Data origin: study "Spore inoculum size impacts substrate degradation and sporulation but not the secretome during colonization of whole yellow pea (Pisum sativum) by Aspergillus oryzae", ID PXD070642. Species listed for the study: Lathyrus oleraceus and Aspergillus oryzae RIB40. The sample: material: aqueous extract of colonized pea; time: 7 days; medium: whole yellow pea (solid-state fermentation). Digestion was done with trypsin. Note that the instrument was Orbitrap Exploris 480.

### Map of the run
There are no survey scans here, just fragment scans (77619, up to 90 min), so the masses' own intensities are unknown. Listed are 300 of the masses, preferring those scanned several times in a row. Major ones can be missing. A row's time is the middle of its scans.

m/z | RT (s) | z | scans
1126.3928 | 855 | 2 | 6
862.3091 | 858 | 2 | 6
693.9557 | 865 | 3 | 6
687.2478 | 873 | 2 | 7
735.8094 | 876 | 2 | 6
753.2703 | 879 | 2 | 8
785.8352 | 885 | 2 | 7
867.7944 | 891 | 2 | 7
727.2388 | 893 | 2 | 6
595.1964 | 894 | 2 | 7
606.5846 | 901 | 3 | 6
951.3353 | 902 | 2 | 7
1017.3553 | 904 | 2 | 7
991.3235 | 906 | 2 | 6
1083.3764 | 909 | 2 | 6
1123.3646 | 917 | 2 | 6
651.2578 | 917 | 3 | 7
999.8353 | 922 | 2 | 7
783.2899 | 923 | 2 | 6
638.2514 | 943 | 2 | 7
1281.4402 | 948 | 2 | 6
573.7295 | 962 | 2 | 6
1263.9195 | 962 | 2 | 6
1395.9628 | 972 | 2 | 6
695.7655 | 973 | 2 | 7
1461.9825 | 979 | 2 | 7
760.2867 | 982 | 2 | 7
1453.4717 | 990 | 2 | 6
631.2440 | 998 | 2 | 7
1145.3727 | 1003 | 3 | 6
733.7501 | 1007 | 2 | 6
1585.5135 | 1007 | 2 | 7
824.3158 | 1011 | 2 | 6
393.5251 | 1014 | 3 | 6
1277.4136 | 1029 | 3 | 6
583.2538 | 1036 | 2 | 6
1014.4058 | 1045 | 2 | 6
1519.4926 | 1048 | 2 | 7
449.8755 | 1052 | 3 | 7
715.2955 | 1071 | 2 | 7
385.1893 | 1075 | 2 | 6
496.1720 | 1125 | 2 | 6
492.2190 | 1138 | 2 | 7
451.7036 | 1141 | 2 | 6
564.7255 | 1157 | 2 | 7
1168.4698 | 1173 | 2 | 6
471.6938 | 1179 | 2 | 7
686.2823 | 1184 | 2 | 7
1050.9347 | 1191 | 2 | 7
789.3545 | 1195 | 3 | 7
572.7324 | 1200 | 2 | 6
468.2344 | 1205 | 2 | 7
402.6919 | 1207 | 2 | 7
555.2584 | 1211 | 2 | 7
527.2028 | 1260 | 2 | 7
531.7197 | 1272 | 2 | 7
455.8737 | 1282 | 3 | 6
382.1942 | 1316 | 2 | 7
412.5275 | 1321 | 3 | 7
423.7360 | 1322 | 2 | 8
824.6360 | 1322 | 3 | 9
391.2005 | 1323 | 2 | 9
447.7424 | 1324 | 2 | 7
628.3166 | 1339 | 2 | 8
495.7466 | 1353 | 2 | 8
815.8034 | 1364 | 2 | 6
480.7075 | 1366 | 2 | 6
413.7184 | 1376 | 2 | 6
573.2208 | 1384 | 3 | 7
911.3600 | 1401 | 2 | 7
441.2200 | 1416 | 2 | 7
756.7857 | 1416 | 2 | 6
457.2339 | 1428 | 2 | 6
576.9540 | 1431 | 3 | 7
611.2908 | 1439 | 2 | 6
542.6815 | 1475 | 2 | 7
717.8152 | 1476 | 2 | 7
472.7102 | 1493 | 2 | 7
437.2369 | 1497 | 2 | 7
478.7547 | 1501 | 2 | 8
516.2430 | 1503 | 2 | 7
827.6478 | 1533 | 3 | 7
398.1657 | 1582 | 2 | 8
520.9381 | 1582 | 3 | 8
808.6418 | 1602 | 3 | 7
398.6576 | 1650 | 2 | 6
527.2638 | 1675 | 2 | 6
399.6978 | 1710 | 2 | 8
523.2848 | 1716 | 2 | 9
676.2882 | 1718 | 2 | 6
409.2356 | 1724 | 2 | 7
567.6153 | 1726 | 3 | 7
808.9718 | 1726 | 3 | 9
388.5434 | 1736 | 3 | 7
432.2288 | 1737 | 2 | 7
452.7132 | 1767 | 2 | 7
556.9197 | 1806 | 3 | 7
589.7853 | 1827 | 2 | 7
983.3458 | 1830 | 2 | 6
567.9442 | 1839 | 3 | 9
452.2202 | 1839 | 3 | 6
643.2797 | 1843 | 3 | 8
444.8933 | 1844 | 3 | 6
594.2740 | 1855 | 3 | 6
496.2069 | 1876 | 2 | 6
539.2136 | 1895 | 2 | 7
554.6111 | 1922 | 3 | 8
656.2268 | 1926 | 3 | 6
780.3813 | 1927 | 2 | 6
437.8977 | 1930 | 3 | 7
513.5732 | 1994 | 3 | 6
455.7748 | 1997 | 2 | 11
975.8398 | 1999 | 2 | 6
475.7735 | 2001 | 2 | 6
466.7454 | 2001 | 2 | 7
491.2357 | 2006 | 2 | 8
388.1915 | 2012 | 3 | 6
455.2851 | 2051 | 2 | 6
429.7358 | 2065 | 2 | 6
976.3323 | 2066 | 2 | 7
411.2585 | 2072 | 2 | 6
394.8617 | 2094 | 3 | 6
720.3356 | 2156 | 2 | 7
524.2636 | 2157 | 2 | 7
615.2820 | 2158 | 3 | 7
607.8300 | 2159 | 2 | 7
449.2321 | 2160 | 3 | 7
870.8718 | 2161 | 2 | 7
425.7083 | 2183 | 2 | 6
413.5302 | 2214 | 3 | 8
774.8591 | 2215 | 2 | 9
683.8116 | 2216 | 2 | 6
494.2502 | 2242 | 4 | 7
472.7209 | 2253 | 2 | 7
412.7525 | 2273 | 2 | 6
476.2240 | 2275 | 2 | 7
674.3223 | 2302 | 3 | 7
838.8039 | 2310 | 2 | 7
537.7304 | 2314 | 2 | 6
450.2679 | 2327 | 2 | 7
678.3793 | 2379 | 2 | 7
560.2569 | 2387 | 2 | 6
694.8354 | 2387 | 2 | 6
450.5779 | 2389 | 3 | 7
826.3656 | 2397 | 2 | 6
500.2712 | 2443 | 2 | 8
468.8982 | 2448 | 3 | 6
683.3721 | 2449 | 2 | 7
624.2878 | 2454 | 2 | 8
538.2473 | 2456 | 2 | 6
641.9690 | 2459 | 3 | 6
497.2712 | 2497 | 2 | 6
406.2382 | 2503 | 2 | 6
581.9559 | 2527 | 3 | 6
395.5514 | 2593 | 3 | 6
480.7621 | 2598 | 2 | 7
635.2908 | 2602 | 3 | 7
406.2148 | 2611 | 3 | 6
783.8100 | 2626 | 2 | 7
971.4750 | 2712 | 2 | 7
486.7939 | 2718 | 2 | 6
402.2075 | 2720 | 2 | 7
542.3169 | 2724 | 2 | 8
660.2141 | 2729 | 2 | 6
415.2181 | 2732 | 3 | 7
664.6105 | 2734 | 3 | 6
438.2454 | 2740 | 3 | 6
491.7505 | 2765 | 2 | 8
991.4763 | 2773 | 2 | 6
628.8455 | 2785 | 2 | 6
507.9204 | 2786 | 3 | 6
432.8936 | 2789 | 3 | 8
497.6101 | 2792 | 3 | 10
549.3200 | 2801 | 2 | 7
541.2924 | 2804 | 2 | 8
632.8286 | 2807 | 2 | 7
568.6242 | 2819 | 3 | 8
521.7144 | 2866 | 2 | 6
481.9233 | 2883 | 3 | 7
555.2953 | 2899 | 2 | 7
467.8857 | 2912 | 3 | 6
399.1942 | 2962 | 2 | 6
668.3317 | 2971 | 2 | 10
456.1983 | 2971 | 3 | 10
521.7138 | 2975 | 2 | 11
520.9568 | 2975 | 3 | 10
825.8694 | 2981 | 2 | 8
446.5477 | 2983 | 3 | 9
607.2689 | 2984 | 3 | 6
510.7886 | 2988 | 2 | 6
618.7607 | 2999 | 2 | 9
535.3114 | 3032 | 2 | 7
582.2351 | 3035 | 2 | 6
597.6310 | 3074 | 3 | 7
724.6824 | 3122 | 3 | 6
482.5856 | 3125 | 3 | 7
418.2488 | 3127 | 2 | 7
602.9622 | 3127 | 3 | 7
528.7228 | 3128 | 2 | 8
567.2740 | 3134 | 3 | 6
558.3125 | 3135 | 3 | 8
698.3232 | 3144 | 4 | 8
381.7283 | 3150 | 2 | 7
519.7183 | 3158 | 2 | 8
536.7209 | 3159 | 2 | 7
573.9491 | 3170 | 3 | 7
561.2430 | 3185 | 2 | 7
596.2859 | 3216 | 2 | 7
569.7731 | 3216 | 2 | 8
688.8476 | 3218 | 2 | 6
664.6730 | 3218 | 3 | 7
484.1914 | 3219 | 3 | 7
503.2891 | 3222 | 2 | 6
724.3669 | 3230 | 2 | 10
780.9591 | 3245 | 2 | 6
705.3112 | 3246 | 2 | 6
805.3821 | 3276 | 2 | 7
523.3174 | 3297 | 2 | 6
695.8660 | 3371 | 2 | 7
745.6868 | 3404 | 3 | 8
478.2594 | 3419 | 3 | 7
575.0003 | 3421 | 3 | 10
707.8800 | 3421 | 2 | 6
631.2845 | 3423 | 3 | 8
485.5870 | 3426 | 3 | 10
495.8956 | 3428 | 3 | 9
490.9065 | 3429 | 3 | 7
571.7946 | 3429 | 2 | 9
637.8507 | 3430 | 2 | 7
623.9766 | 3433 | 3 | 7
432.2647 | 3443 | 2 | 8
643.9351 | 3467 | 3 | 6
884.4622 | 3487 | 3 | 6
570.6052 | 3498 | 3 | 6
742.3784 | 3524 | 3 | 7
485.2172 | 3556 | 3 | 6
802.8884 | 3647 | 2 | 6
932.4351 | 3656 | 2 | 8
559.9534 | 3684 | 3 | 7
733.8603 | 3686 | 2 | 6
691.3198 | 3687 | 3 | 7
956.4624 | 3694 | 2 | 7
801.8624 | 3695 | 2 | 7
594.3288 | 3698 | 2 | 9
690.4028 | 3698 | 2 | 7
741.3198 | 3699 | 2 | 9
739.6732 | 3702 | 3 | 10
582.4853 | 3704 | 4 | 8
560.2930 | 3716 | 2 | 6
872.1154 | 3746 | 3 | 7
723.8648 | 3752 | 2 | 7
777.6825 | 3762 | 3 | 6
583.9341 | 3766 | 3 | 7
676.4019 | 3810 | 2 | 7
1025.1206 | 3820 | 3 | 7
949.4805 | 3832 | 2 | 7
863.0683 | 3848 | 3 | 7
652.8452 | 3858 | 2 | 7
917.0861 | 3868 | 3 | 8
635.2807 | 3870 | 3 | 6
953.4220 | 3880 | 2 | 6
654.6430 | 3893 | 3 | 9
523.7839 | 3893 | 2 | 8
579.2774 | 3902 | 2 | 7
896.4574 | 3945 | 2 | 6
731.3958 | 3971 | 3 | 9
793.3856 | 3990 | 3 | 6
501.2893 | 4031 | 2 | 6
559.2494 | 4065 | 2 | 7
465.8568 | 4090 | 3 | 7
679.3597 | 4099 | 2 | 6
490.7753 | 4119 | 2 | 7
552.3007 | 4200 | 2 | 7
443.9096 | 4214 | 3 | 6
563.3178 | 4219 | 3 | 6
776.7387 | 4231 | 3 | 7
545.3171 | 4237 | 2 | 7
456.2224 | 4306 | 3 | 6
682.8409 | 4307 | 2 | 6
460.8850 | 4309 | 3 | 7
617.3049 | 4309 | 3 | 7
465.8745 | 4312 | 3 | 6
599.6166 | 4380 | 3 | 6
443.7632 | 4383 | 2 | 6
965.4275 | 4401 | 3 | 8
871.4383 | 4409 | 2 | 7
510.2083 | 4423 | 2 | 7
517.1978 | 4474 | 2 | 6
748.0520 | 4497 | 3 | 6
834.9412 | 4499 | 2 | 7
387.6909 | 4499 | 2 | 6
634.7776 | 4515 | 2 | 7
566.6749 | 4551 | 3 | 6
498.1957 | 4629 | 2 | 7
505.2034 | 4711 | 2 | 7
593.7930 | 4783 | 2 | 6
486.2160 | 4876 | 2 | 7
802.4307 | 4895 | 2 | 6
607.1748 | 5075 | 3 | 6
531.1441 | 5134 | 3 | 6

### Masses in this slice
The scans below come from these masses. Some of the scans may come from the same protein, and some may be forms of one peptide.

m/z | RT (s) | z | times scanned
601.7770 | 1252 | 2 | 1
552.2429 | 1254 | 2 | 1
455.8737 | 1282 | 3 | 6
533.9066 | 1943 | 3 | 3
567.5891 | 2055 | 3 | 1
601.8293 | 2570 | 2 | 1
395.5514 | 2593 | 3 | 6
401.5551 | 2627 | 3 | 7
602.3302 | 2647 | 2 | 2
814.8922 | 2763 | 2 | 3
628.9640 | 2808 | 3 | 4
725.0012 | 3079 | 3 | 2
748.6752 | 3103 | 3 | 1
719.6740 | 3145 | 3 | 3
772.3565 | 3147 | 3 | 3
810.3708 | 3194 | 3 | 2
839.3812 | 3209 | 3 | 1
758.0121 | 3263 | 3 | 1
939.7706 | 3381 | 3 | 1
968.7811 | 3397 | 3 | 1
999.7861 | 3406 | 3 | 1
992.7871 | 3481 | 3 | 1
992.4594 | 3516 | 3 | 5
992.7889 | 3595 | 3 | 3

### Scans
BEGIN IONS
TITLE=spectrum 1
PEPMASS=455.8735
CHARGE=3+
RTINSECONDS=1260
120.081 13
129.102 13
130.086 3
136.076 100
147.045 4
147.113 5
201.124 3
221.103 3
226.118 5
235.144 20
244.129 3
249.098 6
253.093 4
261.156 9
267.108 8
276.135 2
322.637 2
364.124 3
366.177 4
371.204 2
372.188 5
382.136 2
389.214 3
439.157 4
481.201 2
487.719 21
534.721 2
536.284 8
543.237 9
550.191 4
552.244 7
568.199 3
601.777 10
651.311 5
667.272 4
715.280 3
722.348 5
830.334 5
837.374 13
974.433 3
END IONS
Matched peaks: 147.113 -> y1 +K, 261.156 -> y2 +N, 389.214 -> y3 +Q, 536.284 -> y4 +F, 651.311 -> y5 +D, 722.348 -> y6 +A, 837.374 -> y7 +D, 974.433 -> y8 +H, 487.719 -> y8 2+, 552.244 -> y9 2+ +E, 601.777 -> y10 2+ +V, 322.637 -> b5 2+, 830.334 -> b7 +AD, 129.102 -> y1-H2O, 130.086 -> y1-NH3, 244.129 -> y2-NH3, 371.204 -> y3-H2O, 372.188 -> y3-NH3, 543.237 -> y9-H2O 2+, 235.144 -> a2, 249.098 -> EH-H2O internal, 253.093 -> HD internal, 267.108 -> EH internal, 276.135 -> FQ internal, 364.124 -> EHD-H2O internal, 366.177 -> VEH internal, 382.136 -> EHD internal, 439.157 -> HDAD internal, 481.201 -> VEHD internal, 120.081 -> Imm-F, 136.076 -> Imm-Y
Interpretation: YVEHDADFQNK
Est. probability: 0.99
Competing matches: nothing close

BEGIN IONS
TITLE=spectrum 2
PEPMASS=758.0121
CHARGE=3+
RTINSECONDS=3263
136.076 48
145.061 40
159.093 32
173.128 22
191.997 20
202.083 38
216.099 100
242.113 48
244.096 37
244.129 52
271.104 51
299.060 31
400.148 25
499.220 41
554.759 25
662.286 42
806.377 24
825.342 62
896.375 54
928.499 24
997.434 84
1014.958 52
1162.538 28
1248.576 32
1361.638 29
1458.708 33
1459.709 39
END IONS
Matched peaks: 271.104 -> y2 +HD, 400.148 -> y3 +E, 499.220 -> y4 +V, 662.286 -> y5 +Y, 825.342 -> y6 +Y, 896.375 -> y7 +A, 997.434 -> y8 +T, 806.377 -> y16 2+, 1162.538 -> b14, 242.113 -> b3-H2O, 145.061 -> SG internal, 202.083 -> SN internal, 216.099 -> ASG internal, 136.076 -> Imm-Y
Interpretation: ASTVTSNAASGGSALTAYYVEHD
Est. probability: 0.90
Competing matches: nothing close

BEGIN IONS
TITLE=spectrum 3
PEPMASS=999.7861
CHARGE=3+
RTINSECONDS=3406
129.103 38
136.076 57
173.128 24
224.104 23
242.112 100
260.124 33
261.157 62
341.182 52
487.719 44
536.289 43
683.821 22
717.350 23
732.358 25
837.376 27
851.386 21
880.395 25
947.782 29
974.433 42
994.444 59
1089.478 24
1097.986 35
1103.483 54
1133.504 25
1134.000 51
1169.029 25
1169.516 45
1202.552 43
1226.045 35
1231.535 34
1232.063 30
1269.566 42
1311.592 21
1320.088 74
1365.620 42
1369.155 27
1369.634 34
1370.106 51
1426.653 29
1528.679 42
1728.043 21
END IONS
Matched peaks: no assignments
Interpretation: no confident match

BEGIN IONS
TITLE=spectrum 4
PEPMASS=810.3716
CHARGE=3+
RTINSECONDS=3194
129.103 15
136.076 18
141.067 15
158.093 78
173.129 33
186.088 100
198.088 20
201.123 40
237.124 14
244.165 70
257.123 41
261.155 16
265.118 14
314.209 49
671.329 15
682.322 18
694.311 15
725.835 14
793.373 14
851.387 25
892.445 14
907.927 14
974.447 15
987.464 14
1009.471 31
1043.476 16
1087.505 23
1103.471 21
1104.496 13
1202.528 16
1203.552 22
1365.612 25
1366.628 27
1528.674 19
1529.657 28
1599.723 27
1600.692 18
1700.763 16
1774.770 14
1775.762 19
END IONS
Matched peaks: 261.155 -> y2 +NK, 974.447 -> y8, 1103.471 -> y9 +E, 1202.528 -> y10 +V, 1365.612 -> y11 +Y, 1528.674 -> y12 +Y, 1599.723 -> y13 +A, 1700.763 -> y14 +T, 1043.476 -> y19 2+, 186.088 -> b2 +NA, 257.123 -> b3 +A, 129.103 -> y1-H2O, 158.093 -> a2, 136.076 -> Imm-Y
Interpretation: NAASGGSALTAYYVEHDADFQNK
Est. probability: 0.99
Competing matches: nothing close

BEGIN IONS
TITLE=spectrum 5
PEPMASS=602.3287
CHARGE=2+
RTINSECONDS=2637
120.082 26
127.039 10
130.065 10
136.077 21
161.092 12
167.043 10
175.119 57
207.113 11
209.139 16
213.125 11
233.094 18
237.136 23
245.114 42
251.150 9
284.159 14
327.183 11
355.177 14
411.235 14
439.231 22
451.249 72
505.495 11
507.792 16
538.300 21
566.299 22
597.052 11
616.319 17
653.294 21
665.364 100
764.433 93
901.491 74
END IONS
Matched peaks: 175.119 -> y1 +R, 566.299 -> y4 +YLD, 665.364 -> y5 +V, 764.433 -> y6 +V, 901.491 -> y7 +H, 451.249 -> y7 2+, 507.792 -> y8 2+ +I, 439.231 -> b4, 538.300 -> b5 +V, 284.159 -> b3-H2O, 161.092 -> a2, 411.235 -> a4, 209.139 -> HV-CO internal, 237.136 -> HV internal, 251.150 -> IH internal, 136.077 -> Imm-Y
Interpretation: STIHVVYLDR at M+1
Est. probability: 0.99
Competing matches: nothing close

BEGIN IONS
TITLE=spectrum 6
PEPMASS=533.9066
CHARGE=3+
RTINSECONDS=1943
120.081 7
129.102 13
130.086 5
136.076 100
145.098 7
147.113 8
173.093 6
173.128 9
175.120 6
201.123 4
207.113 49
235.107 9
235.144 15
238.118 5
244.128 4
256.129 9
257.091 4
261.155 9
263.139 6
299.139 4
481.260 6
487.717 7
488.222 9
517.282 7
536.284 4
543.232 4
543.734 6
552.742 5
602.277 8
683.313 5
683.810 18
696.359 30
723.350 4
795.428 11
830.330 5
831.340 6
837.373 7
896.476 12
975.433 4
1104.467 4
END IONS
Compared with scan 1, this peptide measures about 234.10 Da heavier. Shared peaks include scan 1's y1, y2, y4, y7 and y8 2+.
Matched peaks: 147.113 -> y1 +K, 261.155 -> y2 +N, 536.284 -> y4 +FQ, 837.373 -> y7 +DAD, 487.717 -> y8 2+ +H, 683.313 -> y11 2+ +YVE, 235.107 -> b2 +AY, 129.102 -> y1-H2O, 130.086 -> y1-NH3, 244.128 -> y2-NH3, 543.232 -> y9-H2O 2+, 543.734 -> y9-NH3 2+, 207.113 -> a2, 235.144 -> YV-CO internal, 263.139 -> YV internal, 120.081 -> Imm-F, 136.076 -> Imm-Y
Interpretation: AYYVEHDADFQNK
Est. probability: 0.99
Competing matches: nothing close

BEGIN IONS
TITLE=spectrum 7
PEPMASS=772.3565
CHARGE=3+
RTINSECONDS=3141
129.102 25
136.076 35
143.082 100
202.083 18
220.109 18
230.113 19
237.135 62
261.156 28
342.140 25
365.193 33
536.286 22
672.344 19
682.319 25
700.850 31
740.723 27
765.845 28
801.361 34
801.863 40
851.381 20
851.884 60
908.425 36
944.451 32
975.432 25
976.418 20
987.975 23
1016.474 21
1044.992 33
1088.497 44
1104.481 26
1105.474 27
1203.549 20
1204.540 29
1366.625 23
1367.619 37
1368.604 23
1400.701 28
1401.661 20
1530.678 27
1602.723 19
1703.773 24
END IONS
Matched peaks: 261.156 -> y2 +NK, 536.286 -> y4 +FQ, 143.082 -> b2 +AA, 230.113 -> b3 +S, 129.102 -> y1-H2O, 136.076 -> Imm-Y
Interpretation: AASGGSALTAYYVEHDADFQNK
Est. probability: 0.60
Competing matches: nothing close

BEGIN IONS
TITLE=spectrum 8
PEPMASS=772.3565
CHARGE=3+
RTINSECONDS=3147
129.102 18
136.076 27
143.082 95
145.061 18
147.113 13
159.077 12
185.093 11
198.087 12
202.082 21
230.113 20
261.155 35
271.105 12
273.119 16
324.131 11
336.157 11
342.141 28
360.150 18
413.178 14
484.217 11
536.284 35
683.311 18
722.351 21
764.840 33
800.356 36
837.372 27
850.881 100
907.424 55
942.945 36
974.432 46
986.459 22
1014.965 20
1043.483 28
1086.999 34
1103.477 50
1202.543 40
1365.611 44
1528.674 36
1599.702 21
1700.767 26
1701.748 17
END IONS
Against scan 4, this peptide measures about 114.05 Da lighter. Shared peaks include that scan's y8, y9, y10, y11, y12, y13, y14 and y19 2+. Shifted by that mass: that scan's b3 to 143.082 (b2 here).
Matched peaks: 147.113 -> y1 +K, 261.155 -> y2 +N, 536.284 -> y4 +FQ, 722.351 -> y6 +AD, 837.372 -> y7 +D, 974.432 -> y8 +H, 1103.477 -> y9 +E, 1202.543 -> y10 +V, 1365.611 -> y11 +Y, 683.311 -> y11 2+, 1528.674 -> y12 +Y, 764.840 -> y12 2+, 1599.702 -> y13 +A, 800.356 -> y13 2+, 1700.767 -> y14 +T, 850.881 -> y14 2+, 907.424 -> y15 2+ +L, 942.945 -> y16 2+ +A, 986.459 -> y17 2+ +S, 1014.965 -> y18 2+ +G, 1043.483 -> y19 2+ +G, 1086.999 -> y20 2+ +S, 143.082 -> b2 +AA, 230.113 -> b3 +S, 129.102 -> y1-H2O, 413.178 -> b6-H2O, 484.217 -> b7-H2O, 145.061 -> SG internal, 159.077 -> AS internal, 202.082 -> SGG internal, 273.119 -> ASGG internal, 324.131 -> HDA internal, 336.157 -> TAY internal, 136.076 -> Imm-Y
Interpretation: AASGGSALTAYYVEHDADFQNK
Est. probability: 0.99
Competing matches: nothing close

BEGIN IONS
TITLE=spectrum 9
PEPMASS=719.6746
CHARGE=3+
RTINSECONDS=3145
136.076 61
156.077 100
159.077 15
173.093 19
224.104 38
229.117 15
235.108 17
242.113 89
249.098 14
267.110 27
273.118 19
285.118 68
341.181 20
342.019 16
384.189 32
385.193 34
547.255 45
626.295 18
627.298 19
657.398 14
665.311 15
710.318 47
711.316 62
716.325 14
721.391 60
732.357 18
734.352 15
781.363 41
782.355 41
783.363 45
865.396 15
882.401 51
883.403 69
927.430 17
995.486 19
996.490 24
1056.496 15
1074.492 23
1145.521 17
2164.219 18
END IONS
Against scan 2, this peptide measures about 115.01 Da lighter. Shifted by that mass: scan 2's y6 to 710.318 (y5 here), y7 to 781.363 (y6 here), y8 to 882.401 (y7 here).
Matched peaks: 156.077 -> y1 +H, 285.118 -> y2 +E, 384.189 -> y3 +V, 547.255 -> y4 +Y, 710.318 -> y5 +Y, 781.363 -> y6 +A, 882.401 -> y7 +T, 995.486 -> y8 +L, 159.077 -> b2 +AS, 732.357 -> b8, 267.110 -> y2-H2O, 242.113 -> b3-H2O, 341.181 -> b4-H2O, 1145.521 -> b14-NH3, 173.093 -> TA internal, 229.117 -> VE internal, 235.108 -> AY internal, 273.118 -> SNA internal, 136.076 -> Imm-Y
Interpretation: ASTVTSNAASGGSALTAYYVEH
Est. probability: 0.90
Competing matches: nothing close

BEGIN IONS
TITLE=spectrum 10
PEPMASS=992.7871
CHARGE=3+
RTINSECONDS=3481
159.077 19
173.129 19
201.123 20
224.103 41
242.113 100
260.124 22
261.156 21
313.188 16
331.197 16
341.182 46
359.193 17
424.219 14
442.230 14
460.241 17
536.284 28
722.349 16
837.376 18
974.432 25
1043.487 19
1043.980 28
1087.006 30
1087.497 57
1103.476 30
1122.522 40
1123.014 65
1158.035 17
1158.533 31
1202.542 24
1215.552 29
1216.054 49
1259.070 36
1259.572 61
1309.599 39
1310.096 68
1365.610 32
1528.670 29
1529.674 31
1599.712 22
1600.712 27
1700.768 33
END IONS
Against scan 4, this peptide measures about 547.25 Da heavier. The peaks in common include that scan's y8, y9, y10, y11, y12, y13, y14 and y19 2+.
Matched peaks: 261.156 -> y2 +NK, 536.284 -> y4 +FQ, 722.349 -> y6 +AD, 837.376 -> y7 +D, 974.432 -> y8 +H, 1103.476 -> y9 +E, 1202.542 -> y10 +V, 1365.610 -> y11 +Y, 1528.670 -> y12 +Y, 1599.712 -> y13 +A, 1700.768 -> y14 +T, 1043.487 -> y19 2+, 1087.006 -> y20 2+ +S, 1122.522 -> y21 2+ +A, 1158.035 -> y22 2+ +A, 1215.552 -> y23 2+ +N[Deamidated], 1259.070 -> y24 2+ +S, 1309.599 -> y25 2+ +T, 159.077 -> b2 +AS, 260.124 -> b3 +T, 359.193 -> b4 +V, 460.241 -> b5 +T, 242.113 -> b3-H2O, 341.182 -> b4-H2O, 442.230 -> b5-H2O, 1259.572 -> b15-NH3, 331.197 -> a4, 173.129 -> TV-CO internal, 201.123 -> TV internal, 1043.980 -> y19 2+ 13C, 1123.014 -> y21 2+ 13C, 1158.533 -> y22 2+ 13C, 1216.054 -> y23 2+ 13C, 1310.096 -> y25 2+ 13C, 1529.674 -> y12 13C, 1600.712 -> y13 13C
Interpretation: ASTVTSN[Deamidated]AASGGSALTAYYVEHDADFQNK
Est. probability: 0.90
Competing matches: nothing close

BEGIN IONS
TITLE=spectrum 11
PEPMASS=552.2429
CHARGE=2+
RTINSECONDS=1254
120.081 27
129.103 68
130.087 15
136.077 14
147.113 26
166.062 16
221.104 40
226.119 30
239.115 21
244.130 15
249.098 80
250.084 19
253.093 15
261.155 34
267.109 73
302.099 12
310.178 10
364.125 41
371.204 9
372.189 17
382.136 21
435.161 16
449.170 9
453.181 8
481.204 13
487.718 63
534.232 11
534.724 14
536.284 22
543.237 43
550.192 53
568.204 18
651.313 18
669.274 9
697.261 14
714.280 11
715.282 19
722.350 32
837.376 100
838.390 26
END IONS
Against scan 1, the neutral mass is about 262.13 Da lighter. Recurring here: that scan's y1, y2, y4, y5, y6, y7 and y8 2+. Moved by the same mass: scan 1's b7 to 568.204 (b5 here).
Matched peaks: 147.113 -> y1 +K, 261.155 -> y2 +N, 536.284 -> y4 +FQ, 651.313 -> y5 +D, 722.350 -> y6 +A, 837.376 -> y7 +D, 487.718 -> y8 2+ +H, 267.109 -> b2 +EH, 382.136 -> b3 +D, 453.181 -> b4 +A, 568.204 -> b5 +D, 715.282 -> b6 +F, 129.103 -> y1-H2O, 130.087 -> y1-NH3, 244.130 -> y2-NH3, 371.204 -> y3-H2O, 372.189 -> y3-NH3, 249.098 -> b2-H2O, 364.125 -> b3-H2O, 435.161 -> b4-H2O, 550.192 -> b5-H2O, 697.261 -> b6-H2O, 239.115 -> a2, 543.237 -> parent-H2O 2+, 253.093 -> HD internal, 302.099 -> DAD internal, 449.170 -> DADF internal, 120.081 -> Imm-F
Interpretation: EHDADFQNK
Est. probability: 0.99
Competing matches: nothing close

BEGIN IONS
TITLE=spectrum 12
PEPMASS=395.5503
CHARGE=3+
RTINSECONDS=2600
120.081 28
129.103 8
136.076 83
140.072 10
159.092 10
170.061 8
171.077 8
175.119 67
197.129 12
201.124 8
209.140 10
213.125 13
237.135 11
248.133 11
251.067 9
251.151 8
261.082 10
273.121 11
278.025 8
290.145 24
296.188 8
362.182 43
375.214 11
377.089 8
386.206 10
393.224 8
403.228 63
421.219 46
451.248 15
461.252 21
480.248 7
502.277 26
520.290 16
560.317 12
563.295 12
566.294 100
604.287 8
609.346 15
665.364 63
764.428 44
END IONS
Matched peaks: 175.119 -> y1 +R, 290.145 -> y2 +D, 403.228 -> y3 +L, 566.294 -> y4 +Y, 665.364 -> y5 +V, 764.428 -> y6 +V, 451.248 -> y7 2+ +H, 171.077 -> b2 +S[Dehydrated]T, 421.219 -> b4 +IH, 520.290 -> b5 +V, 273.121 -> y2-NH3, 386.206 -> y3-NH3, 502.277 -> b5-H2O, 393.224 -> a4, 209.140 -> HV-CO internal, 237.135 -> HV internal, 251.151 -> IH internal, 136.076 -> Imm-Y
Interpretation: S[Dehydrated]TIHVVYLDR
Est. probability: 0.45
Competing matches: ST[Dehydrated]IHVVYLDR (0.40)

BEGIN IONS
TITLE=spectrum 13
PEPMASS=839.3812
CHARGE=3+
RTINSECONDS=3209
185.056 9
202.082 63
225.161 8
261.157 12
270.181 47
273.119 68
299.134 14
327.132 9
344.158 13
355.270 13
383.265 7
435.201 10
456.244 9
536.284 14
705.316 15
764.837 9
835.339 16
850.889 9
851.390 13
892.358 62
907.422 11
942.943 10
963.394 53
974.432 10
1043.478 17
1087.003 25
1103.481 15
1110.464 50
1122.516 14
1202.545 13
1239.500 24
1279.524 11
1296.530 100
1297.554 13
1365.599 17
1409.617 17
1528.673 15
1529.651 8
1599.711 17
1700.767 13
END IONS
Compared with scan 4, the neutral mass is about 87.03 Da heavier. Recurring here: scan 4's y8, y9, y10, y11, y12, y13, y14 and y19 2+. Shifted by that mass: that scan's b2 to 273.119 (b3 here), b3 to 344.158 (b4 here).
Matched peaks: 261.157 -> y2 +NK, 536.284 -> y4 +FQ, 974.432 -> y8, 1103.481 -> y9 +E, 1202.545 -> y10 +V, 1365.599 -> y11 +Y, 1528.673 -> y12 +Y, 764.837 -> y12 2+, 1599.711 -> y13 +A, 1700.767 -> y14 +T, 850.889 -> y14 2+, 907.422 -> y15 2+ +L, 942.943 -> y16 2+ +A, 1043.478 -> y19 2+ +GGS, 1087.003 -> y20 2+ +S, 1122.516 -> y21 2+ +A, 202.082 -> b2 +SN, 273.119 -> b3 +A, 344.158 -> b4 +A, 705.316 -> y6-NH3, 185.056 -> b2-NH3, 327.132 -> b4-NH3, 1297.554 -> b14-NH3, 851.390 -> y14 2+ 13C
Interpretation: SNAASGGSALTAYYVEHDADFQNK
Est. probability: 0.99
Competing matches: nothing close

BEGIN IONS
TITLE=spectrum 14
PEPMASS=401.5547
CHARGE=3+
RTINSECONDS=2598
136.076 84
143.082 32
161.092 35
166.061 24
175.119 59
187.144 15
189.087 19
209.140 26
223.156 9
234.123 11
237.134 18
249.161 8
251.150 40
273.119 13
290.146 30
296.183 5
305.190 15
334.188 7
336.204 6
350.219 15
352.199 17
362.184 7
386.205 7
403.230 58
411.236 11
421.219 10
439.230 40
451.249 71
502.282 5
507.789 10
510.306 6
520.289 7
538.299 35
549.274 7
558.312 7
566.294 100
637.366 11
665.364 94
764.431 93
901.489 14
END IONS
Matched peaks: 175.119 -> y1 +R, 290.146 -> y2 +D, 403.230 -> y3 +L, 566.294 -> y4 +Y, 665.364 -> y5 +V, 764.431 -> y6 +V, 901.489 -> y7 +H, 451.249 -> y7 2+, 507.789 -> y8 2+ +I, 558.312 -> y9 2+ +T, 189.087 -> b2 +ST, 439.230 -> b4 +IH, 538.299 -> b5 +V, 637.366 -> b6 +V, 273.119 -> y2-NH3, 386.205 -> y3-NH3, 421.219 -> b4-H2O, 520.289 -> b5-H2O, 161.092 -> a2, 411.236 -> a4, 510.306 -> a5, 209.140 -> HV-CO internal, 223.156 -> IH-CO internal, 237.134 -> HV internal, 251.150 -> IH internal, 334.188 -> TIH-H2O internal, 336.204 -> HVV internal, 350.219 -> IHV internal, 352.199 -> TIH internal, 136.076 -> Imm-Y
Interpretation: STIHVVYLDR
Est. probability: 0.99
Competing matches: nothing close

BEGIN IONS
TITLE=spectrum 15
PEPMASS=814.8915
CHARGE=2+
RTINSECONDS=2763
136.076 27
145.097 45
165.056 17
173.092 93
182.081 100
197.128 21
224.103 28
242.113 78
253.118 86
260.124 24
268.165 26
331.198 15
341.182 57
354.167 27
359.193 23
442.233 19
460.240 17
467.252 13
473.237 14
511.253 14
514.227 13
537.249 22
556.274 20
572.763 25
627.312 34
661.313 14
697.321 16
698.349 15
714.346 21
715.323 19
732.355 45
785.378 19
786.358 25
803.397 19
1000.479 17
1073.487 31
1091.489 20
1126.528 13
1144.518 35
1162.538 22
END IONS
Against scan 9, this peptide measures about 528.23 Da lighter. The peaks in common include scan 9's b8. Shifted by that mass: that scan's y5 to 182.081 (y1 here), y7 to 354.167 (y3 here), y8 to 467.252 (y4 here).
Matched peaks: 182.081 -> y1 +Y, 253.118 -> y2 +A, 354.167 -> y3 +T, 467.252 -> y4 +L, 260.124 -> b3 +AST, 359.193 -> b4 +V, 460.240 -> b5 +T, 661.313 -> b7 +SN, 732.355 -> b8 +A, 803.397 -> b9 +A, 1091.489 -> b13, 1162.538 -> b14 +A, 242.113 -> b3-H2O, 341.182 -> b4-H2O, 442.233 -> b5-H2O, 714.346 -> b8-H2O, 715.323 -> b8-NH3, 785.378 -> b9-H2O, 786.358 -> b9-NH3, 1073.487 -> b13-H2O, 1144.518 -> b14-H2O, 331.198 -> a4, 145.097 -> TA-CO internal, 173.092 -> TA internal, 136.076 -> Imm-Y
Interpretation: ASTVTSNAASGGSALTAY
Est. probability: 0.99
Competing matches: nothing close

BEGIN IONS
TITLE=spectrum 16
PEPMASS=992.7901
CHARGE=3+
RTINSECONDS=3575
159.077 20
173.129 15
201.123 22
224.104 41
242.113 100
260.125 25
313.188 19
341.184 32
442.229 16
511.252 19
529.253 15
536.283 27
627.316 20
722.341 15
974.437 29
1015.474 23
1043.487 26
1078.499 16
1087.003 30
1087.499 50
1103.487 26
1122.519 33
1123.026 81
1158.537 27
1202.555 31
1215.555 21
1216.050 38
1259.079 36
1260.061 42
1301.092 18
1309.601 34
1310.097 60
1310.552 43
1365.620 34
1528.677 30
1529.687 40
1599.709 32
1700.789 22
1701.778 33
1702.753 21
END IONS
Same precursor as scan 10, but 2 min later. Recurring here: scan 10's y13, y14, y19 2+, y20 2+, y21 2+, y23 2+, y24 2+ and y25 2+.
Matched peaks: 536.283 -> y4, 722.341 -> y6 +AD, 974.437 -> y8 +HD, 1103.487 -> y9 +E, 1202.555 -> y10 +V, 1365.620 -> y11 +Y, 1528.677 -> y12 +Y, 1599.709 -> y13 +A, 1700.789 -> y14 +T, 1043.487 -> y19 2+, 1087.003 -> y20 2+ +S, 1122.519 -> y21 2+ +A, 1215.555 -> y23 2+ +N[Deamidated]A, 1259.079 -> y24 2+ +S, 1309.601 -> y25 2+ +T, 159.077 -> b2 +AS, 260.125 -> b3 +T, 1078.499 -> y20-NH3 2+, 1301.092 -> y25-NH3 2+, 242.113 -> b3-H2O, 341.184 -> b4-H2O, 442.229 -> b5-H2O, 529.253 -> b6-H2O, 173.129 -> TV-CO internal, 201.123 -> TV internal, 1087.499 -> y20 2+ 13C, 1123.026 -> y21 2+ 13C, 1216.050 -> y23 2+ 13C, 1310.097 -> y25 2+ 13C, 1529.687 -> y12 13C, 1701.778 -> y14 13C
Interpretation: ASTVTSN[Deamidated]AASGGSALTAYYVEHDADFQNK
Est. probability: 0.80
Competing matches: nothing close

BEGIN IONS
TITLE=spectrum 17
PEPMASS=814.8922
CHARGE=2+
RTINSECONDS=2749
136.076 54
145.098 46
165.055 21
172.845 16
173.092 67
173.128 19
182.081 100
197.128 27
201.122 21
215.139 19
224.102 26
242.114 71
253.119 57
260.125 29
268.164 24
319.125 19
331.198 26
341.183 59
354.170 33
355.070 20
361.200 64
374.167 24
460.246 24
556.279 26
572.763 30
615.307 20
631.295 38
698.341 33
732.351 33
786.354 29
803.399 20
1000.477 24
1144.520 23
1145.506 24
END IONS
The same precursor as scan 15 and at about the same time. Shared peaks include that scan's b3, b5, b8, b9, y1, y2 and y3.
Matched peaks: 182.081 -> y1 +Y, 253.119 -> y2 +A, 354.170 -> y3 +T, 260.125 -> b3 +AST, 460.246 -> b5 +VT, 732.351 -> b8 +SNA, 803.399 -> b9 +A, 242.114 -> b3-H2O, 341.183 -> b4-H2O, 786.354 -> b9-NH3, 1144.520 -> b14-H2O, 1145.506 -> b14-NH3, 145.098 -> TA-CO internal, 173.092 -> TA internal, 173.128 -> TV-CO internal, 197.128 -> LT-H2O internal, 201.122 -> TV internal, 215.139 -> LT internal, 374.167 -> TSNA internal, 136.076 -> Imm-Y
Interpretation: ASTVTSNAASGGSALTAY
Est. probability: 0.90
Competing matches: nothing close

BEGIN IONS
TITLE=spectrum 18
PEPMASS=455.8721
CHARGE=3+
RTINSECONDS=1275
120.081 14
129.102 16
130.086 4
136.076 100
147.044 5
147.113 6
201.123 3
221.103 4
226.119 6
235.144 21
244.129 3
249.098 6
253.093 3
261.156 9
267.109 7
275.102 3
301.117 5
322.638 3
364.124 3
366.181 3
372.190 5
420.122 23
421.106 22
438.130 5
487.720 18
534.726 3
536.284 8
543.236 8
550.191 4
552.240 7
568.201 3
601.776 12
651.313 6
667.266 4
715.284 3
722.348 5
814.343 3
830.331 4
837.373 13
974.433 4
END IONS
The same precursor as scan 1 and at about the same time. Shared peaks include scan 1's y4, y5, y6, y7, y8, y8 2+, y9 2+ and y10 2+.
Matched peaks: 147.113 -> y1 +K, 261.156 -> y2 +N, 536.284 -> y4 +FQ, 651.313 -> y5 +D, 722.348 -> y6 +A, 837.373 -> y7 +D, 974.433 -> y8 +H, 487.720 -> y8 2+, 552.240 -> y9 2+ +E, 601.776 -> y10 2+ +V, 322.638 -> b5 2+, 830.331 -> b7 +AD, 129.102 -> y1-H2O, 130.086 -> y1-NH3, 244.129 -> y2-NH3, 372.190 -> y3-NH3, 543.236 -> y9-H2O 2+, 235.144 -> a2, 249.098 -> EH-H2O internal, 253.093 -> HD internal, 267.109 -> EH internal, 120.081 -> Imm-F, 136.076 -> Imm-Y
Interpretation: YVEHDADFQNK
Est. probability: 0.99
Competing matches: nothing close

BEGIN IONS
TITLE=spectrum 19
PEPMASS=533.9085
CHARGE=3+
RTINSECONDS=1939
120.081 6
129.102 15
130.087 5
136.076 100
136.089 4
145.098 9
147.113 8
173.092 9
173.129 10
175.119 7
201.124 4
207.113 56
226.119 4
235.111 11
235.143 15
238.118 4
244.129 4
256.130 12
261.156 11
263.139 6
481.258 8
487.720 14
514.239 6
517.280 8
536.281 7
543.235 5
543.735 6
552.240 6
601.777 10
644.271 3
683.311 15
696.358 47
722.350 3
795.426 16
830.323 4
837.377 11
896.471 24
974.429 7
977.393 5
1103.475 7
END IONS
The same precursor as scan 6 and at about the same time. The peaks in common include scan 6's b2, y1, y2, y4, y7, y8 2+ and y11 2+.
Matched peaks: 147.113 -> y1 +K, 261.156 -> y2 +N, 536.281 -> y4 +FQ, 722.350 -> y6 +AD, 837.377 -> y7 +D, 974.429 -> y8 +H, 487.720 -> y8 2+, 1103.475 -> y9 +E, 552.240 -> y9 2+, 601.777 -> y10 2+ +V, 683.311 -> y11 2+ +Y, 235.111 -> b2 +AY, 129.102 -> y1-H2O, 130.087 -> y1-NH3, 244.129 -> y2-NH3, 543.235 -> y9-H2O 2+, 543.735 -> y9-NH3 2+, 207.113 -> a2, 235.143 -> YV-CO internal, 263.139 -> YV internal, 120.081 -> Imm-F, 136.076 -> Imm-Y
Interpretation: AYYVEHDADFQNK
Est. probability: 0.99
Competing matches: nothing close

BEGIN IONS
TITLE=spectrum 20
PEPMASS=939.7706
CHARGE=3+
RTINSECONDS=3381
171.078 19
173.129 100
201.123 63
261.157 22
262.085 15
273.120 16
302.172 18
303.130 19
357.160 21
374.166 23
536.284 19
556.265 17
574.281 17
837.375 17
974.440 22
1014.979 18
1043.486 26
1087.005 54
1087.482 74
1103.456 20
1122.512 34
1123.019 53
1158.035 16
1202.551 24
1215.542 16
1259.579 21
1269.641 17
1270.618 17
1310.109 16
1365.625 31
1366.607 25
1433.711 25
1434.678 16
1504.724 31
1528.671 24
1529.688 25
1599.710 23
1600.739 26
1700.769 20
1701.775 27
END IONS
Relative to scan 13, this peptide measures about 301.17 Da heavier. The peaks in common include that scan's y10, y11, y12, y13, y14, y19 2+, y20 2+ and y21 2+. Moved by the same mass: that scan's b3 to 574.281 (b6 here).
Matched peaks: 261.157 -> y2 +NK, 536.284 -> y4 +FQ, 837.375 -> y7 +DAD, 974.440 -> y8 +H, 1103.456 -> y9 +E, 1202.551 -> y10 +V, 1365.625 -> y11 +Y, 1528.671 -> y12 +Y, 1599.710 -> y13 +A, 1700.769 -> y14 +T, 1014.979 -> y18 2+, 1043.486 -> y19 2+ +G, 1087.005 -> y20 2+ +S, 1122.512 -> y21 2+ +A, 1158.035 -> y22 2+ +A, 201.123 -> b2 +TV, 302.172 -> b3 +T, 574.281 -> b6 +SNA, 556.265 -> b6-H2O, 1434.678 -> b16-H2O, 173.129 -> a2, 273.120 -> SNA internal, 303.130 -> TSN internal, 374.166 -> TSNA internal, 1123.019 -> y21 2+ 13C, 1701.775 -> y14 13C
Interpretation: TVTSNAASGGSALTAYYVEHDADFQNK
Est. probability: 0.99
Competing matches: nothing close

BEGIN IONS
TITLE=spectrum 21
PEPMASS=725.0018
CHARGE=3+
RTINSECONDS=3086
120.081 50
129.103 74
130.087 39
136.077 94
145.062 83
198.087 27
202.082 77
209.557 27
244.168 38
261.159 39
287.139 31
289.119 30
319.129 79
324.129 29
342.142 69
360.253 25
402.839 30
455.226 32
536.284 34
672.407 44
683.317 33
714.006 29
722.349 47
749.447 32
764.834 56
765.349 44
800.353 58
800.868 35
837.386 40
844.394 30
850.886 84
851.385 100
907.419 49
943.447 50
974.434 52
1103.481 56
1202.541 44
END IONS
Relative to scan 8, this peptide measures about 142.06 Da lighter. Shared peaks include scan 8's y8, y9, y10, y11 2+, y12 2+, y13 2+, y14 2+ and y15 2+.
Matched peaks: 261.159 -> y2 +NK, 536.284 -> y4 +FQ, 722.349 -> y6 +AD, 837.386 -> y7 +D, 974.434 -> y8 +H, 1103.481 -> y9 +E, 1202.541 -> y10 +V, 683.317 -> y11 2+ +Y, 764.834 -> y12 2+ +Y, 800.353 -> y13 2+ +A, 850.886 -> y14 2+ +T, 907.419 -> y15 2+ +L, 145.062 -> b2 +SG, 202.082 -> b3 +G, 289.119 -> b4 +S, 129.103 -> y1-H2O, 130.087 -> y1-NH3, 342.142 -> b5-H2O, 455.226 -> b6-H2O, 324.129 -> HDA internal, 120.081 -> Imm-F, 136.077 -> Imm-Y, 851.385 -> y14 2+ 13C
Interpretation: SGGSALTAYYVEHDADFQNK
Est. probability: 0.99
Competing matches: nothing close

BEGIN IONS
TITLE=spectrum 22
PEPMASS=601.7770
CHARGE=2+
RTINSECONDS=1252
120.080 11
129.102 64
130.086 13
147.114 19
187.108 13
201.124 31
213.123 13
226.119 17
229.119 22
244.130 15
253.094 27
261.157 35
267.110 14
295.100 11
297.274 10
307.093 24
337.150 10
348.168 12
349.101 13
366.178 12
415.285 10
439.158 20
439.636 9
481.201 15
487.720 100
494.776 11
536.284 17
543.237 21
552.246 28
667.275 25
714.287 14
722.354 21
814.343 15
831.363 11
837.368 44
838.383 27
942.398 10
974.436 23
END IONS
Compared with scan 11, the neutral mass is about 99.07 Da heavier. Shared peaks include that scan's y1, y2, y4, y6, y7 and y8 2+. Shifted by that mass: scan 11's b2 to 366.178 (b3 here), b3 to 481.201 (b4 here), b4 to 552.246 (b5 here), b5 to 667.275 (b6 here), b6 to 814.343 (b7 here).
Matched peaks: 147.114 -> y1 +K, 261.157 -> y2 +N, 536.284 -> y4 +FQ, 722.354 -> y6 +AD, 837.368 -> y7 +D, 974.436 -> y8 +H, 487.720 -> y8 2+, 229.119 -> b2 +VE, 366.178 -> b3 +H, 481.201 -> b4 +D, 552.246 -> b5 +A, 667.275 -> b6 +D, 814.343 -> b7 +F, 942.398 -> b8 +Q, 129.102 -> y1-H2O, 130.086 -> y1-NH3, 244.130 -> y2-NH3, 543.237 -> y9-H2O 2+, 348.168 -> b3-H2O, 201.124 -> a2, 253.094 -> HD internal, 267.110 -> EH internal, 439.158 -> HDAD internal, 120.080 -> Imm-F
Interpretation: VEHDADFQNK
Est. probability: 0.99
Competing matches: nothing close

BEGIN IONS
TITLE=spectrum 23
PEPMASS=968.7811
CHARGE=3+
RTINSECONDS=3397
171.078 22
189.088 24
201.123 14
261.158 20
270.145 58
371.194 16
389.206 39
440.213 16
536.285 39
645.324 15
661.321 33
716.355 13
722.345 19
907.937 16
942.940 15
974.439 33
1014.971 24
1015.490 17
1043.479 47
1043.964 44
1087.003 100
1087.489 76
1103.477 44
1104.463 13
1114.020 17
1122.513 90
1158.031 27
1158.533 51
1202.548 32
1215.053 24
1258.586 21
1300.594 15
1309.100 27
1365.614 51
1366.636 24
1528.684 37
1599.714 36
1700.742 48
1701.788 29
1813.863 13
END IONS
Relative to scan 20, the neutral mass is about 87.03 Da heavier. Recurring here: scan 20's y12, y13, y14, y18 2+, y19 2+, y20 2+, y21 2+ and y22 2+. Moved by the same mass: that scan's b3 to 389.206 (b4 here), b6 to 661.321 (b7 here).
Matched peaks: 261.158 -> y2 +NK, 536.285 -> y4 +FQ, 722.345 -> y6 +AD, 974.439 -> y8 +HD, 1103.477 -> y9 +E, 1202.548 -> y10 +V, 1365.614 -> y11 +Y, 1528.684 -> y12 +Y, 1599.714 -> y13 +A, 1700.742 -> y14 +T, 1813.863 -> y15 +L, 942.940 -> y16 2+ +A, 1014.971 -> y18 2+ +GS, 1043.479 -> y19 2+ +G, 1087.003 -> y20 2+ +S, 1122.513 -> y21 2+ +A, 1158.031 -> y22 2+ +A, 1215.053 -> y23 2+ +N, 1309.100 -> y25 2+ +TS, 189.088 -> b2 +ST, 389.206 -> b4 +VT, 661.321 -> b7 +SNA, 1258.586 -> b25 2+, 1114.020 -> y21-NH3 2+, 1300.594 -> y25-NH3 2+, 171.078 -> b2-H2O, 270.145 -> b3-H2O, 371.194 -> b4-H2O, 201.123 -> TV internal, 1158.533 -> y22 2+ 13C
Interpretation: STVTSNAASGGSALTAYYVEHDADFQNK
Est. probability: 0.99
Competing matches: nothing close

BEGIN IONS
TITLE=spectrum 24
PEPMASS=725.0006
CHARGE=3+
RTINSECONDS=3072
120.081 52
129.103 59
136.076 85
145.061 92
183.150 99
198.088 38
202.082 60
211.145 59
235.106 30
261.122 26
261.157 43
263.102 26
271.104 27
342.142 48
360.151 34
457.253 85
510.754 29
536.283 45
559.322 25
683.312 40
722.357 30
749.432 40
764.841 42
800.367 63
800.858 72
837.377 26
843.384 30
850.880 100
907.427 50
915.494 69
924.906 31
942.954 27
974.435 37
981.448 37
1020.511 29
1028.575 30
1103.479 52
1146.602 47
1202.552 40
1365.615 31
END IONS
Same precursor as scan 21 and at about the same time. The peaks in common include scan 21's y8, y9, y10, y11 2+, y12 2+, y13 2+, y14 2+ and y15 2+.
Matched peaks: 261.157 -> y2 +NK, 536.283 -> y4 +FQ, 722.357 -> y6 +AD, 837.377 -> y7 +D, 974.435 -> y8 +H, 1103.479 -> y9 +E, 1202.552 -> y10 +V, 1365.615 -> y11 +Y, 683.312 -> y11 2+, 764.841 -> y12 2+ +Y, 800.367 -> y13 2+ +A, 850.880 -> y14 2+ +T, 907.427 -> y15 2+ +L, 942.954 -> y16 2+ +A, 145.061 -> b2 +SG, 202.082 -> b3 +G, 360.151 -> b5 +SA, 129.103 -> y1-H2O, 271.104 -> b4-H2O, 342.142 -> b5-H2O, 263.102 -> DF internal, 120.081 -> Imm-F, 136.076 -> Imm-Y
Interpretation: SGGSALTAYYVEHDADFQNK
Est. probability: 0.99
Competing matches: nothing close

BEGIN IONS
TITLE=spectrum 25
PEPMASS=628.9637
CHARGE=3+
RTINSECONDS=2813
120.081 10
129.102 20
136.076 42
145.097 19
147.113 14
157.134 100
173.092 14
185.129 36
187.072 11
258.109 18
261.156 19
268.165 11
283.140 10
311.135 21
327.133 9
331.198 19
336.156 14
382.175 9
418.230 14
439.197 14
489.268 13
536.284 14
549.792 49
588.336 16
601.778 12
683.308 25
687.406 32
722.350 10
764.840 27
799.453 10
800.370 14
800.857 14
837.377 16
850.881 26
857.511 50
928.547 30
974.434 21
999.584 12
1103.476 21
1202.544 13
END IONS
Relative to scan 19, the neutral mass is about 285.17 Da heavier. Shared peaks include that scan's y2, y4, y6, y7, y8, y9, y10 2+ and y11 2+.
Matched peaks: 147.113 -> y1 +K, 261.156 -> y2 +N, 536.284 -> y4 +FQ, 722.350 -> y6 +AD, 837.377 -> y7 +D, 974.434 -> y8 +H, 1103.476 -> y9 +E, 1202.544 -> y10 +V, 601.778 -> y10 2+, 683.308 -> y11 2+ +Y, 764.840 -> y12 2+ +Y, 850.881 -> y14 2+ +TA, 185.129 -> b2 +AL, 129.102 -> y1-H2O, 268.165 -> b3-H2O, 157.134 -> a2, 145.097 -> TA-CO internal, 173.092 -> TA internal, 187.072 -> DA internal, 327.133 -> YY internal, 336.156 -> TAY internal, 120.081 -> Imm-F, 136.076 -> Imm-Y
Interpretation: ALTAYYVEHDADFQNK
Est. probability: 0.99
Competing matches: nothing close

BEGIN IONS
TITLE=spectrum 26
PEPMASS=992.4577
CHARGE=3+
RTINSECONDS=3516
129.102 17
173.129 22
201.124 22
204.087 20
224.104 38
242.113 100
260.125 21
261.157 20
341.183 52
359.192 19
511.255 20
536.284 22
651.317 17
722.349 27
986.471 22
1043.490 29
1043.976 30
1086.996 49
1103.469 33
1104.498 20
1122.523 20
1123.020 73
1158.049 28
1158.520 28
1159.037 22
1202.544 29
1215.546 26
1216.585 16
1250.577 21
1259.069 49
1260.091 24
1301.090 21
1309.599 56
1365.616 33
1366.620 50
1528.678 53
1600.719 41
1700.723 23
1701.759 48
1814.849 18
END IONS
Against scan 10, the neutral mass is about 0.99 Da lighter. The peaks in common include that scan's y9, y10, y11, y12, y19 2+, y20 2+, y21 2+ and y22 2+.
Matched peaks: 261.157 -> y2 +NK, 536.284 -> y4 +FQ, 651.317 -> y5 +D, 722.349 -> y6 +A, 1103.469 -> y9 +EHD, 1202.544 -> y10 +V, 1365.616 -> y11 +Y, 1528.678 -> y12 +Y, 1700.723 -> y14 +TA, 986.471 -> y17 2+ +SAL, 1043.490 -> y19 2+ +GG, 1086.996 -> y20 2+ +S, 1122.523 -> y21 2+ +A, 1158.049 -> y22 2+ +A, 260.125 -> b3 +AST, 359.192 -> b4 +V, 129.102 -> y1-H2O, 242.113 -> b3-H2O, 341.183 -> b4-H2O, 173.129 -> TV-CO internal, 201.124 -> TV internal, 1366.620 -> y11 13C
Interpretation: ASTVTSNAASGGSALTAYYVEHDADFQNK
Est. probability: 0.99
Competing matches: nothing close

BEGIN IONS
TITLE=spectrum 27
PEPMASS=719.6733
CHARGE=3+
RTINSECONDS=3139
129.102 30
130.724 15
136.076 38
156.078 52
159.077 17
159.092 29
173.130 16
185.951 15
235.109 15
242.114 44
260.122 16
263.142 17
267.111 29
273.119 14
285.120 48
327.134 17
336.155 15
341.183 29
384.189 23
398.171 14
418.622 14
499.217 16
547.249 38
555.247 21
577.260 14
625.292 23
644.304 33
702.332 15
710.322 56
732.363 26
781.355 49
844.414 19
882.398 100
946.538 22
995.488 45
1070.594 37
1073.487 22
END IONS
The same precursor as scan 9 and at about the same time. The peaks in common include scan 9's y1, y2, y3, y4, y5, y6, y7 and y8.
Matched peaks: 156.078 -> y1 +H, 285.120 -> y2 +E, 384.189 -> y3 +V, 547.249 -> y4 +Y, 710.322 -> y5 +Y, 781.355 -> y6 +A, 882.398 -> y7 +T, 995.488 -> y8 +L, 159.077 -> b2 +AS, 260.122 -> b3 +T, 732.363 -> b8, 267.111 -> y2-H2O, 625.292 -> y12-H2O 2+, 242.114 -> b3-H2O, 341.183 -> b4-H2O, 1073.487 -> b13-H2O, 235.109 -> AY internal, 263.142 -> YV internal, 273.119 -> SNA internal, 327.134 -> YY internal, 336.155 -> TAY internal, 398.171 -> AYY internal, 499.217 -> TAYY internal, 555.247 -> YYVE internal, 136.076 -> Imm-Y
Interpretation: ASTVTSNAASGGSALTAYYVEH
Est. probability: 0.99
Competing matches: nothing close

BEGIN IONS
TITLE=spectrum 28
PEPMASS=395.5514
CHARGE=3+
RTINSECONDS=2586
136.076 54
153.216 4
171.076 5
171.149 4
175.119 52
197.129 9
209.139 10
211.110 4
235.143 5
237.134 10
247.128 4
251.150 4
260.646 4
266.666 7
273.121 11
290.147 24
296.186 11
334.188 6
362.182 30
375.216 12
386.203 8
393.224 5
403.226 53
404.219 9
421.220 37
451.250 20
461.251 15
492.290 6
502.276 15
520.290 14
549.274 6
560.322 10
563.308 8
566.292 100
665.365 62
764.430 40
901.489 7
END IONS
Matched peaks: 175.119 -> y1 +R, 290.147 -> y2 +D, 403.226 -> y3 +L, 566.292 -> y4 +Y, 665.365 -> y5 +V, 764.430 -> y6 +V, 901.489 -> y7 +H, 451.250 -> y7 2+, 171.076 -> b2 +S[Dehydrated]T, 421.220 -> b4 +IH, 211.110 -> b4 2+, 520.290 -> b5 +V, 260.646 -> b5 2+, 273.121 -> y2-NH3, 386.203 -> y3-NH3, 549.274 -> y4-NH3, 502.276 -> b5-H2O, 393.224 -> a4, 492.290 -> a5, 209.139 -> HV-CO internal, 237.134 -> HV internal, 251.150 -> IH internal, 136.076 -> Imm-Y
Interpretation: S[Dehydrated]TIHVVYLDR
Est. probability: 0.45
Competing matches: ST[Dehydrated]IHVVYLDR (0.40)

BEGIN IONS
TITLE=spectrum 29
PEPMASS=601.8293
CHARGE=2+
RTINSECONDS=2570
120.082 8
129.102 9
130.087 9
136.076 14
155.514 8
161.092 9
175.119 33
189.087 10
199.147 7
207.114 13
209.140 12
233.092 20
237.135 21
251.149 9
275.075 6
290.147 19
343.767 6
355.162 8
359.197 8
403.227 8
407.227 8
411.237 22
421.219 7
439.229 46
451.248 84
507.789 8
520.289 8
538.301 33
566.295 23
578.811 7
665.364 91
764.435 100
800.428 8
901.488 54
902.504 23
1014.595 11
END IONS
The same neutral mass as scan 14, at another charge and at about the same time. Shared peaks include that scan's y2, y3, y4, y5, y6, y7, y7 2+ and y8 2+.
Matched peaks: 175.119 -> y1 +R, 290.147 -> y2 +D, 403.227 -> y3 +L, 566.295 -> y4 +Y, 665.364 -> y5 +V, 764.435 -> y6 +V, 901.488 -> y7 +H, 451.248 -> y7 2+, 507.789 -> y8 2+ +I, 189.087 -> b2 +ST, 439.229 -> b4 +IH, 538.301 -> b5 +V, 800.428 -> b7 +VY, 421.219 -> b4-H2O, 520.289 -> b5-H2O, 161.092 -> a2, 411.237 -> a4, 209.140 -> HV-CO internal, 237.135 -> HV internal, 251.149 -> IH internal, 136.076 -> Imm-Y
Interpretation: STIHVVYLDR
Est. probability: 0.99
Competing matches: nothing close

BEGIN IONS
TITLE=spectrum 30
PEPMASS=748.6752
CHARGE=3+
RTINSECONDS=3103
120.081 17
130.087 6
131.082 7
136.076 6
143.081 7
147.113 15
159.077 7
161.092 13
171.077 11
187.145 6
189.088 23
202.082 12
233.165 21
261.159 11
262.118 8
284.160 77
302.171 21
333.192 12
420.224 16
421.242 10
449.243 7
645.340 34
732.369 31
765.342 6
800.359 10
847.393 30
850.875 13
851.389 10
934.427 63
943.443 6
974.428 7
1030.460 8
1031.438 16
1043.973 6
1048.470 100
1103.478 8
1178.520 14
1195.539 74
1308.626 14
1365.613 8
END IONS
Compared with scan 21, the neutral mass is about 71.02 Da heavier. Shared peaks include scan 21's y2, y8, y9, y13 2+ and y14 2+.
Matched peaks: 147.113 -> y1 +K, 261.159 -> y2 +N, 131.082 -> y2 2+, 974.428 -> y8, 1103.478 -> y9 +E, 1365.613 -> y11 +YV, 800.359 -> y13 2+ +AY, 850.875 -> y14 2+ +T, 159.077 -> b2 +AS, 130.087 -> y1-NH3, 934.427 -> y16-NH3 2+, 202.082 -> SGG internal, 449.243 -> LTAY internal, 120.081 -> Imm-F, 136.076 -> Imm-Y
Interpretation: ASGGSALTAYYVEHDADFQNK
Est. probability: 0.90
Competing matches: nothing close

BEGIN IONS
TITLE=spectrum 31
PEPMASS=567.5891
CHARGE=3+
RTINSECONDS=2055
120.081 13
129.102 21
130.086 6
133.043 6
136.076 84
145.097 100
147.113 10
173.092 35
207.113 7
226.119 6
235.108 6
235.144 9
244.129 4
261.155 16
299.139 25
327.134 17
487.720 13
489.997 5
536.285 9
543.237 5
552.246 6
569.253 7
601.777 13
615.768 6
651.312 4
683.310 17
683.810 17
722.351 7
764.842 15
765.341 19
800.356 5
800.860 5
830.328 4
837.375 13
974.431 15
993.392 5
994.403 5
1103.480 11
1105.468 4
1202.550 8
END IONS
Relative to scan 19, this peptide measures about 101.04 Da heavier. The peaks in common include scan 19's y6, y7, y8, y8 2+, y9, y9 2+, y10 2+ and y11 2+.
Matched peaks: 147.113 -> y1 +K, 261.155 -> y2 +N, 536.285 -> y4 +FQ, 651.312 -> y5 +D, 722.351 -> y6 +A, 837.375 -> y7 +D, 974.431 -> y8 +H, 487.720 -> y8 2+, 1103.480 -> y9 +E, 552.246 -> y9 2+, 1202.550 -> y10 +V, 601.777 -> y10 2+, 683.310 -> y11 2+ +Y, 764.842 -> y12 2+ +Y, 800.356 -> y13 2+ +A, 173.092 -> b2 +TA, 129.102 -> y1-H2O, 130.086 -> y1-NH3, 244.129 -> y2-NH3, 543.237 -> y9-H2O 2+, 145.097 -> a2, 207.113 -> AY-CO internal, 235.108 -> AY internal, 299.139 -> YY-CO internal, 327.134 -> YY internal, 120.081 -> Imm-F, 136.076 -> Imm-Y, 683.810 -> y11 2+ 13C, 765.341 -> y12 2+ 13C, 800.860 -> y13 2+ 13C
Interpretation: TAYYVEHDADFQNK
Est. probability: 0.99
Competing matches: nothing close

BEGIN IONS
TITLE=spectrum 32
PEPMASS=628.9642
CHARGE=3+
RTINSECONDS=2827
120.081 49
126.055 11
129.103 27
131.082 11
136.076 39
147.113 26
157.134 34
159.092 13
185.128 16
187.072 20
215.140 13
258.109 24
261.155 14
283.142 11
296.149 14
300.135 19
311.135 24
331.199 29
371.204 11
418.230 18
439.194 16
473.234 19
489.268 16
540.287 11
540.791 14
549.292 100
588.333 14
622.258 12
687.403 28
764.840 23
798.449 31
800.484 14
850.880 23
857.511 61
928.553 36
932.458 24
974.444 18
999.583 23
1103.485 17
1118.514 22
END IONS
Same precursor as scan 25 and at about the same time. Shared peaks include that scan's b2, y1, y2, y8, y9, y12 2+ and y14 2+.
Matched peaks: 147.113 -> y1 +K, 261.155 -> y2 +N, 131.082 -> y2 2+, 974.444 -> y8, 1103.485 -> y9 +E, 764.840 -> y12 2+ +YYV, 850.880 -> y14 2+ +TA, 185.128 -> b2 +AL, 129.103 -> y1-H2O, 371.204 -> y3-H2O, 157.134 -> a2, 120.081 -> Imm-F, 136.076 -> Imm-Y
Interpretation: ALTAYYVEHDADFQNK
Est. probability: 0.85
Competing matches: nothing close

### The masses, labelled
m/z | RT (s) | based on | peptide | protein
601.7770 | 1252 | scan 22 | VEHDADFQNK | sspA
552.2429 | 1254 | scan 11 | EHDADFQNK | sspA
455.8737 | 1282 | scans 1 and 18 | YVEHDADFQNK | sspA
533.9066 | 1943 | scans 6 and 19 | AYYVEHDADFQNK | sspA
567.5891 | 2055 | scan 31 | TAYYVEHDADFQNK | sspA
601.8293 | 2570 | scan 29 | STIHVVYLDR | sspA
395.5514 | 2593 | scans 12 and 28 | S[Dehydrated]TIHVVYLDR (site uncertain) | sspA
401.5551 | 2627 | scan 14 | STIHVVYLDR | sspA
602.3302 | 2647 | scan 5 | STIHVVYLDR at M+1 | sspA
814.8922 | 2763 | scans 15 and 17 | ASTVTSNAASGGSALTAY | sspA
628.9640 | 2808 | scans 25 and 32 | ALTAYYVEHDADFQNK | sspA
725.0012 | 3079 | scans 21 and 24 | SGGSALTAYYVEHDADFQNK | sspA
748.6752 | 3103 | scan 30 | ASGGSALTAYYVEHDADFQNK | sspA
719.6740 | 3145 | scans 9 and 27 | ASTVTSNAASGGSALTAYYVEH | sspA
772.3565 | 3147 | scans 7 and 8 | AASGGSALTAYYVEHDADFQNK | sspA
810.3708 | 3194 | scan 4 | NAASGGSALTAYYVEHDADFQNK | sspA
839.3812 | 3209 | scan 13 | SNAASGGSALTAYYVEHDADFQNK | sspA
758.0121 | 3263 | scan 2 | ASTVTSNAASGGSALTAYYVEHD | sspA
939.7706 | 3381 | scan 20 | TVTSNAASGGSALTAYYVEHDADFQNK | sspA
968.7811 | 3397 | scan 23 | STVTSNAASGGSALTAYYVEHDADFQNK | sspA
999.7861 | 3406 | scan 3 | unassigned | -
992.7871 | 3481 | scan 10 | ASTVTSN[Deamidated]AASGGSALTAYYVEHDADFQNK | sspA
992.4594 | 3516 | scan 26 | ASTVTSNAASGGSALTAYYVEHDADFQNK | sspA
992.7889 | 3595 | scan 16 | ASTVTSN[Deamidated]AASGGSALTAYYVEHDADFQNK (uncertain) | sspA, if the peptide is right

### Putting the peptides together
- Scans 1, 2, 4, 5, 6, 8, 9, 10, 11, 12, 13, 14, 15, 17, 18, 19, 20, 21, 22, 23, 24, 25, 26, 27, 28, 29, 30, 31 and 32: 18 peptides of SspA (sspA, C5H8J4). These scans cover residues 44-82 of its 305 residues. Scans 7 and 16 may belong here too.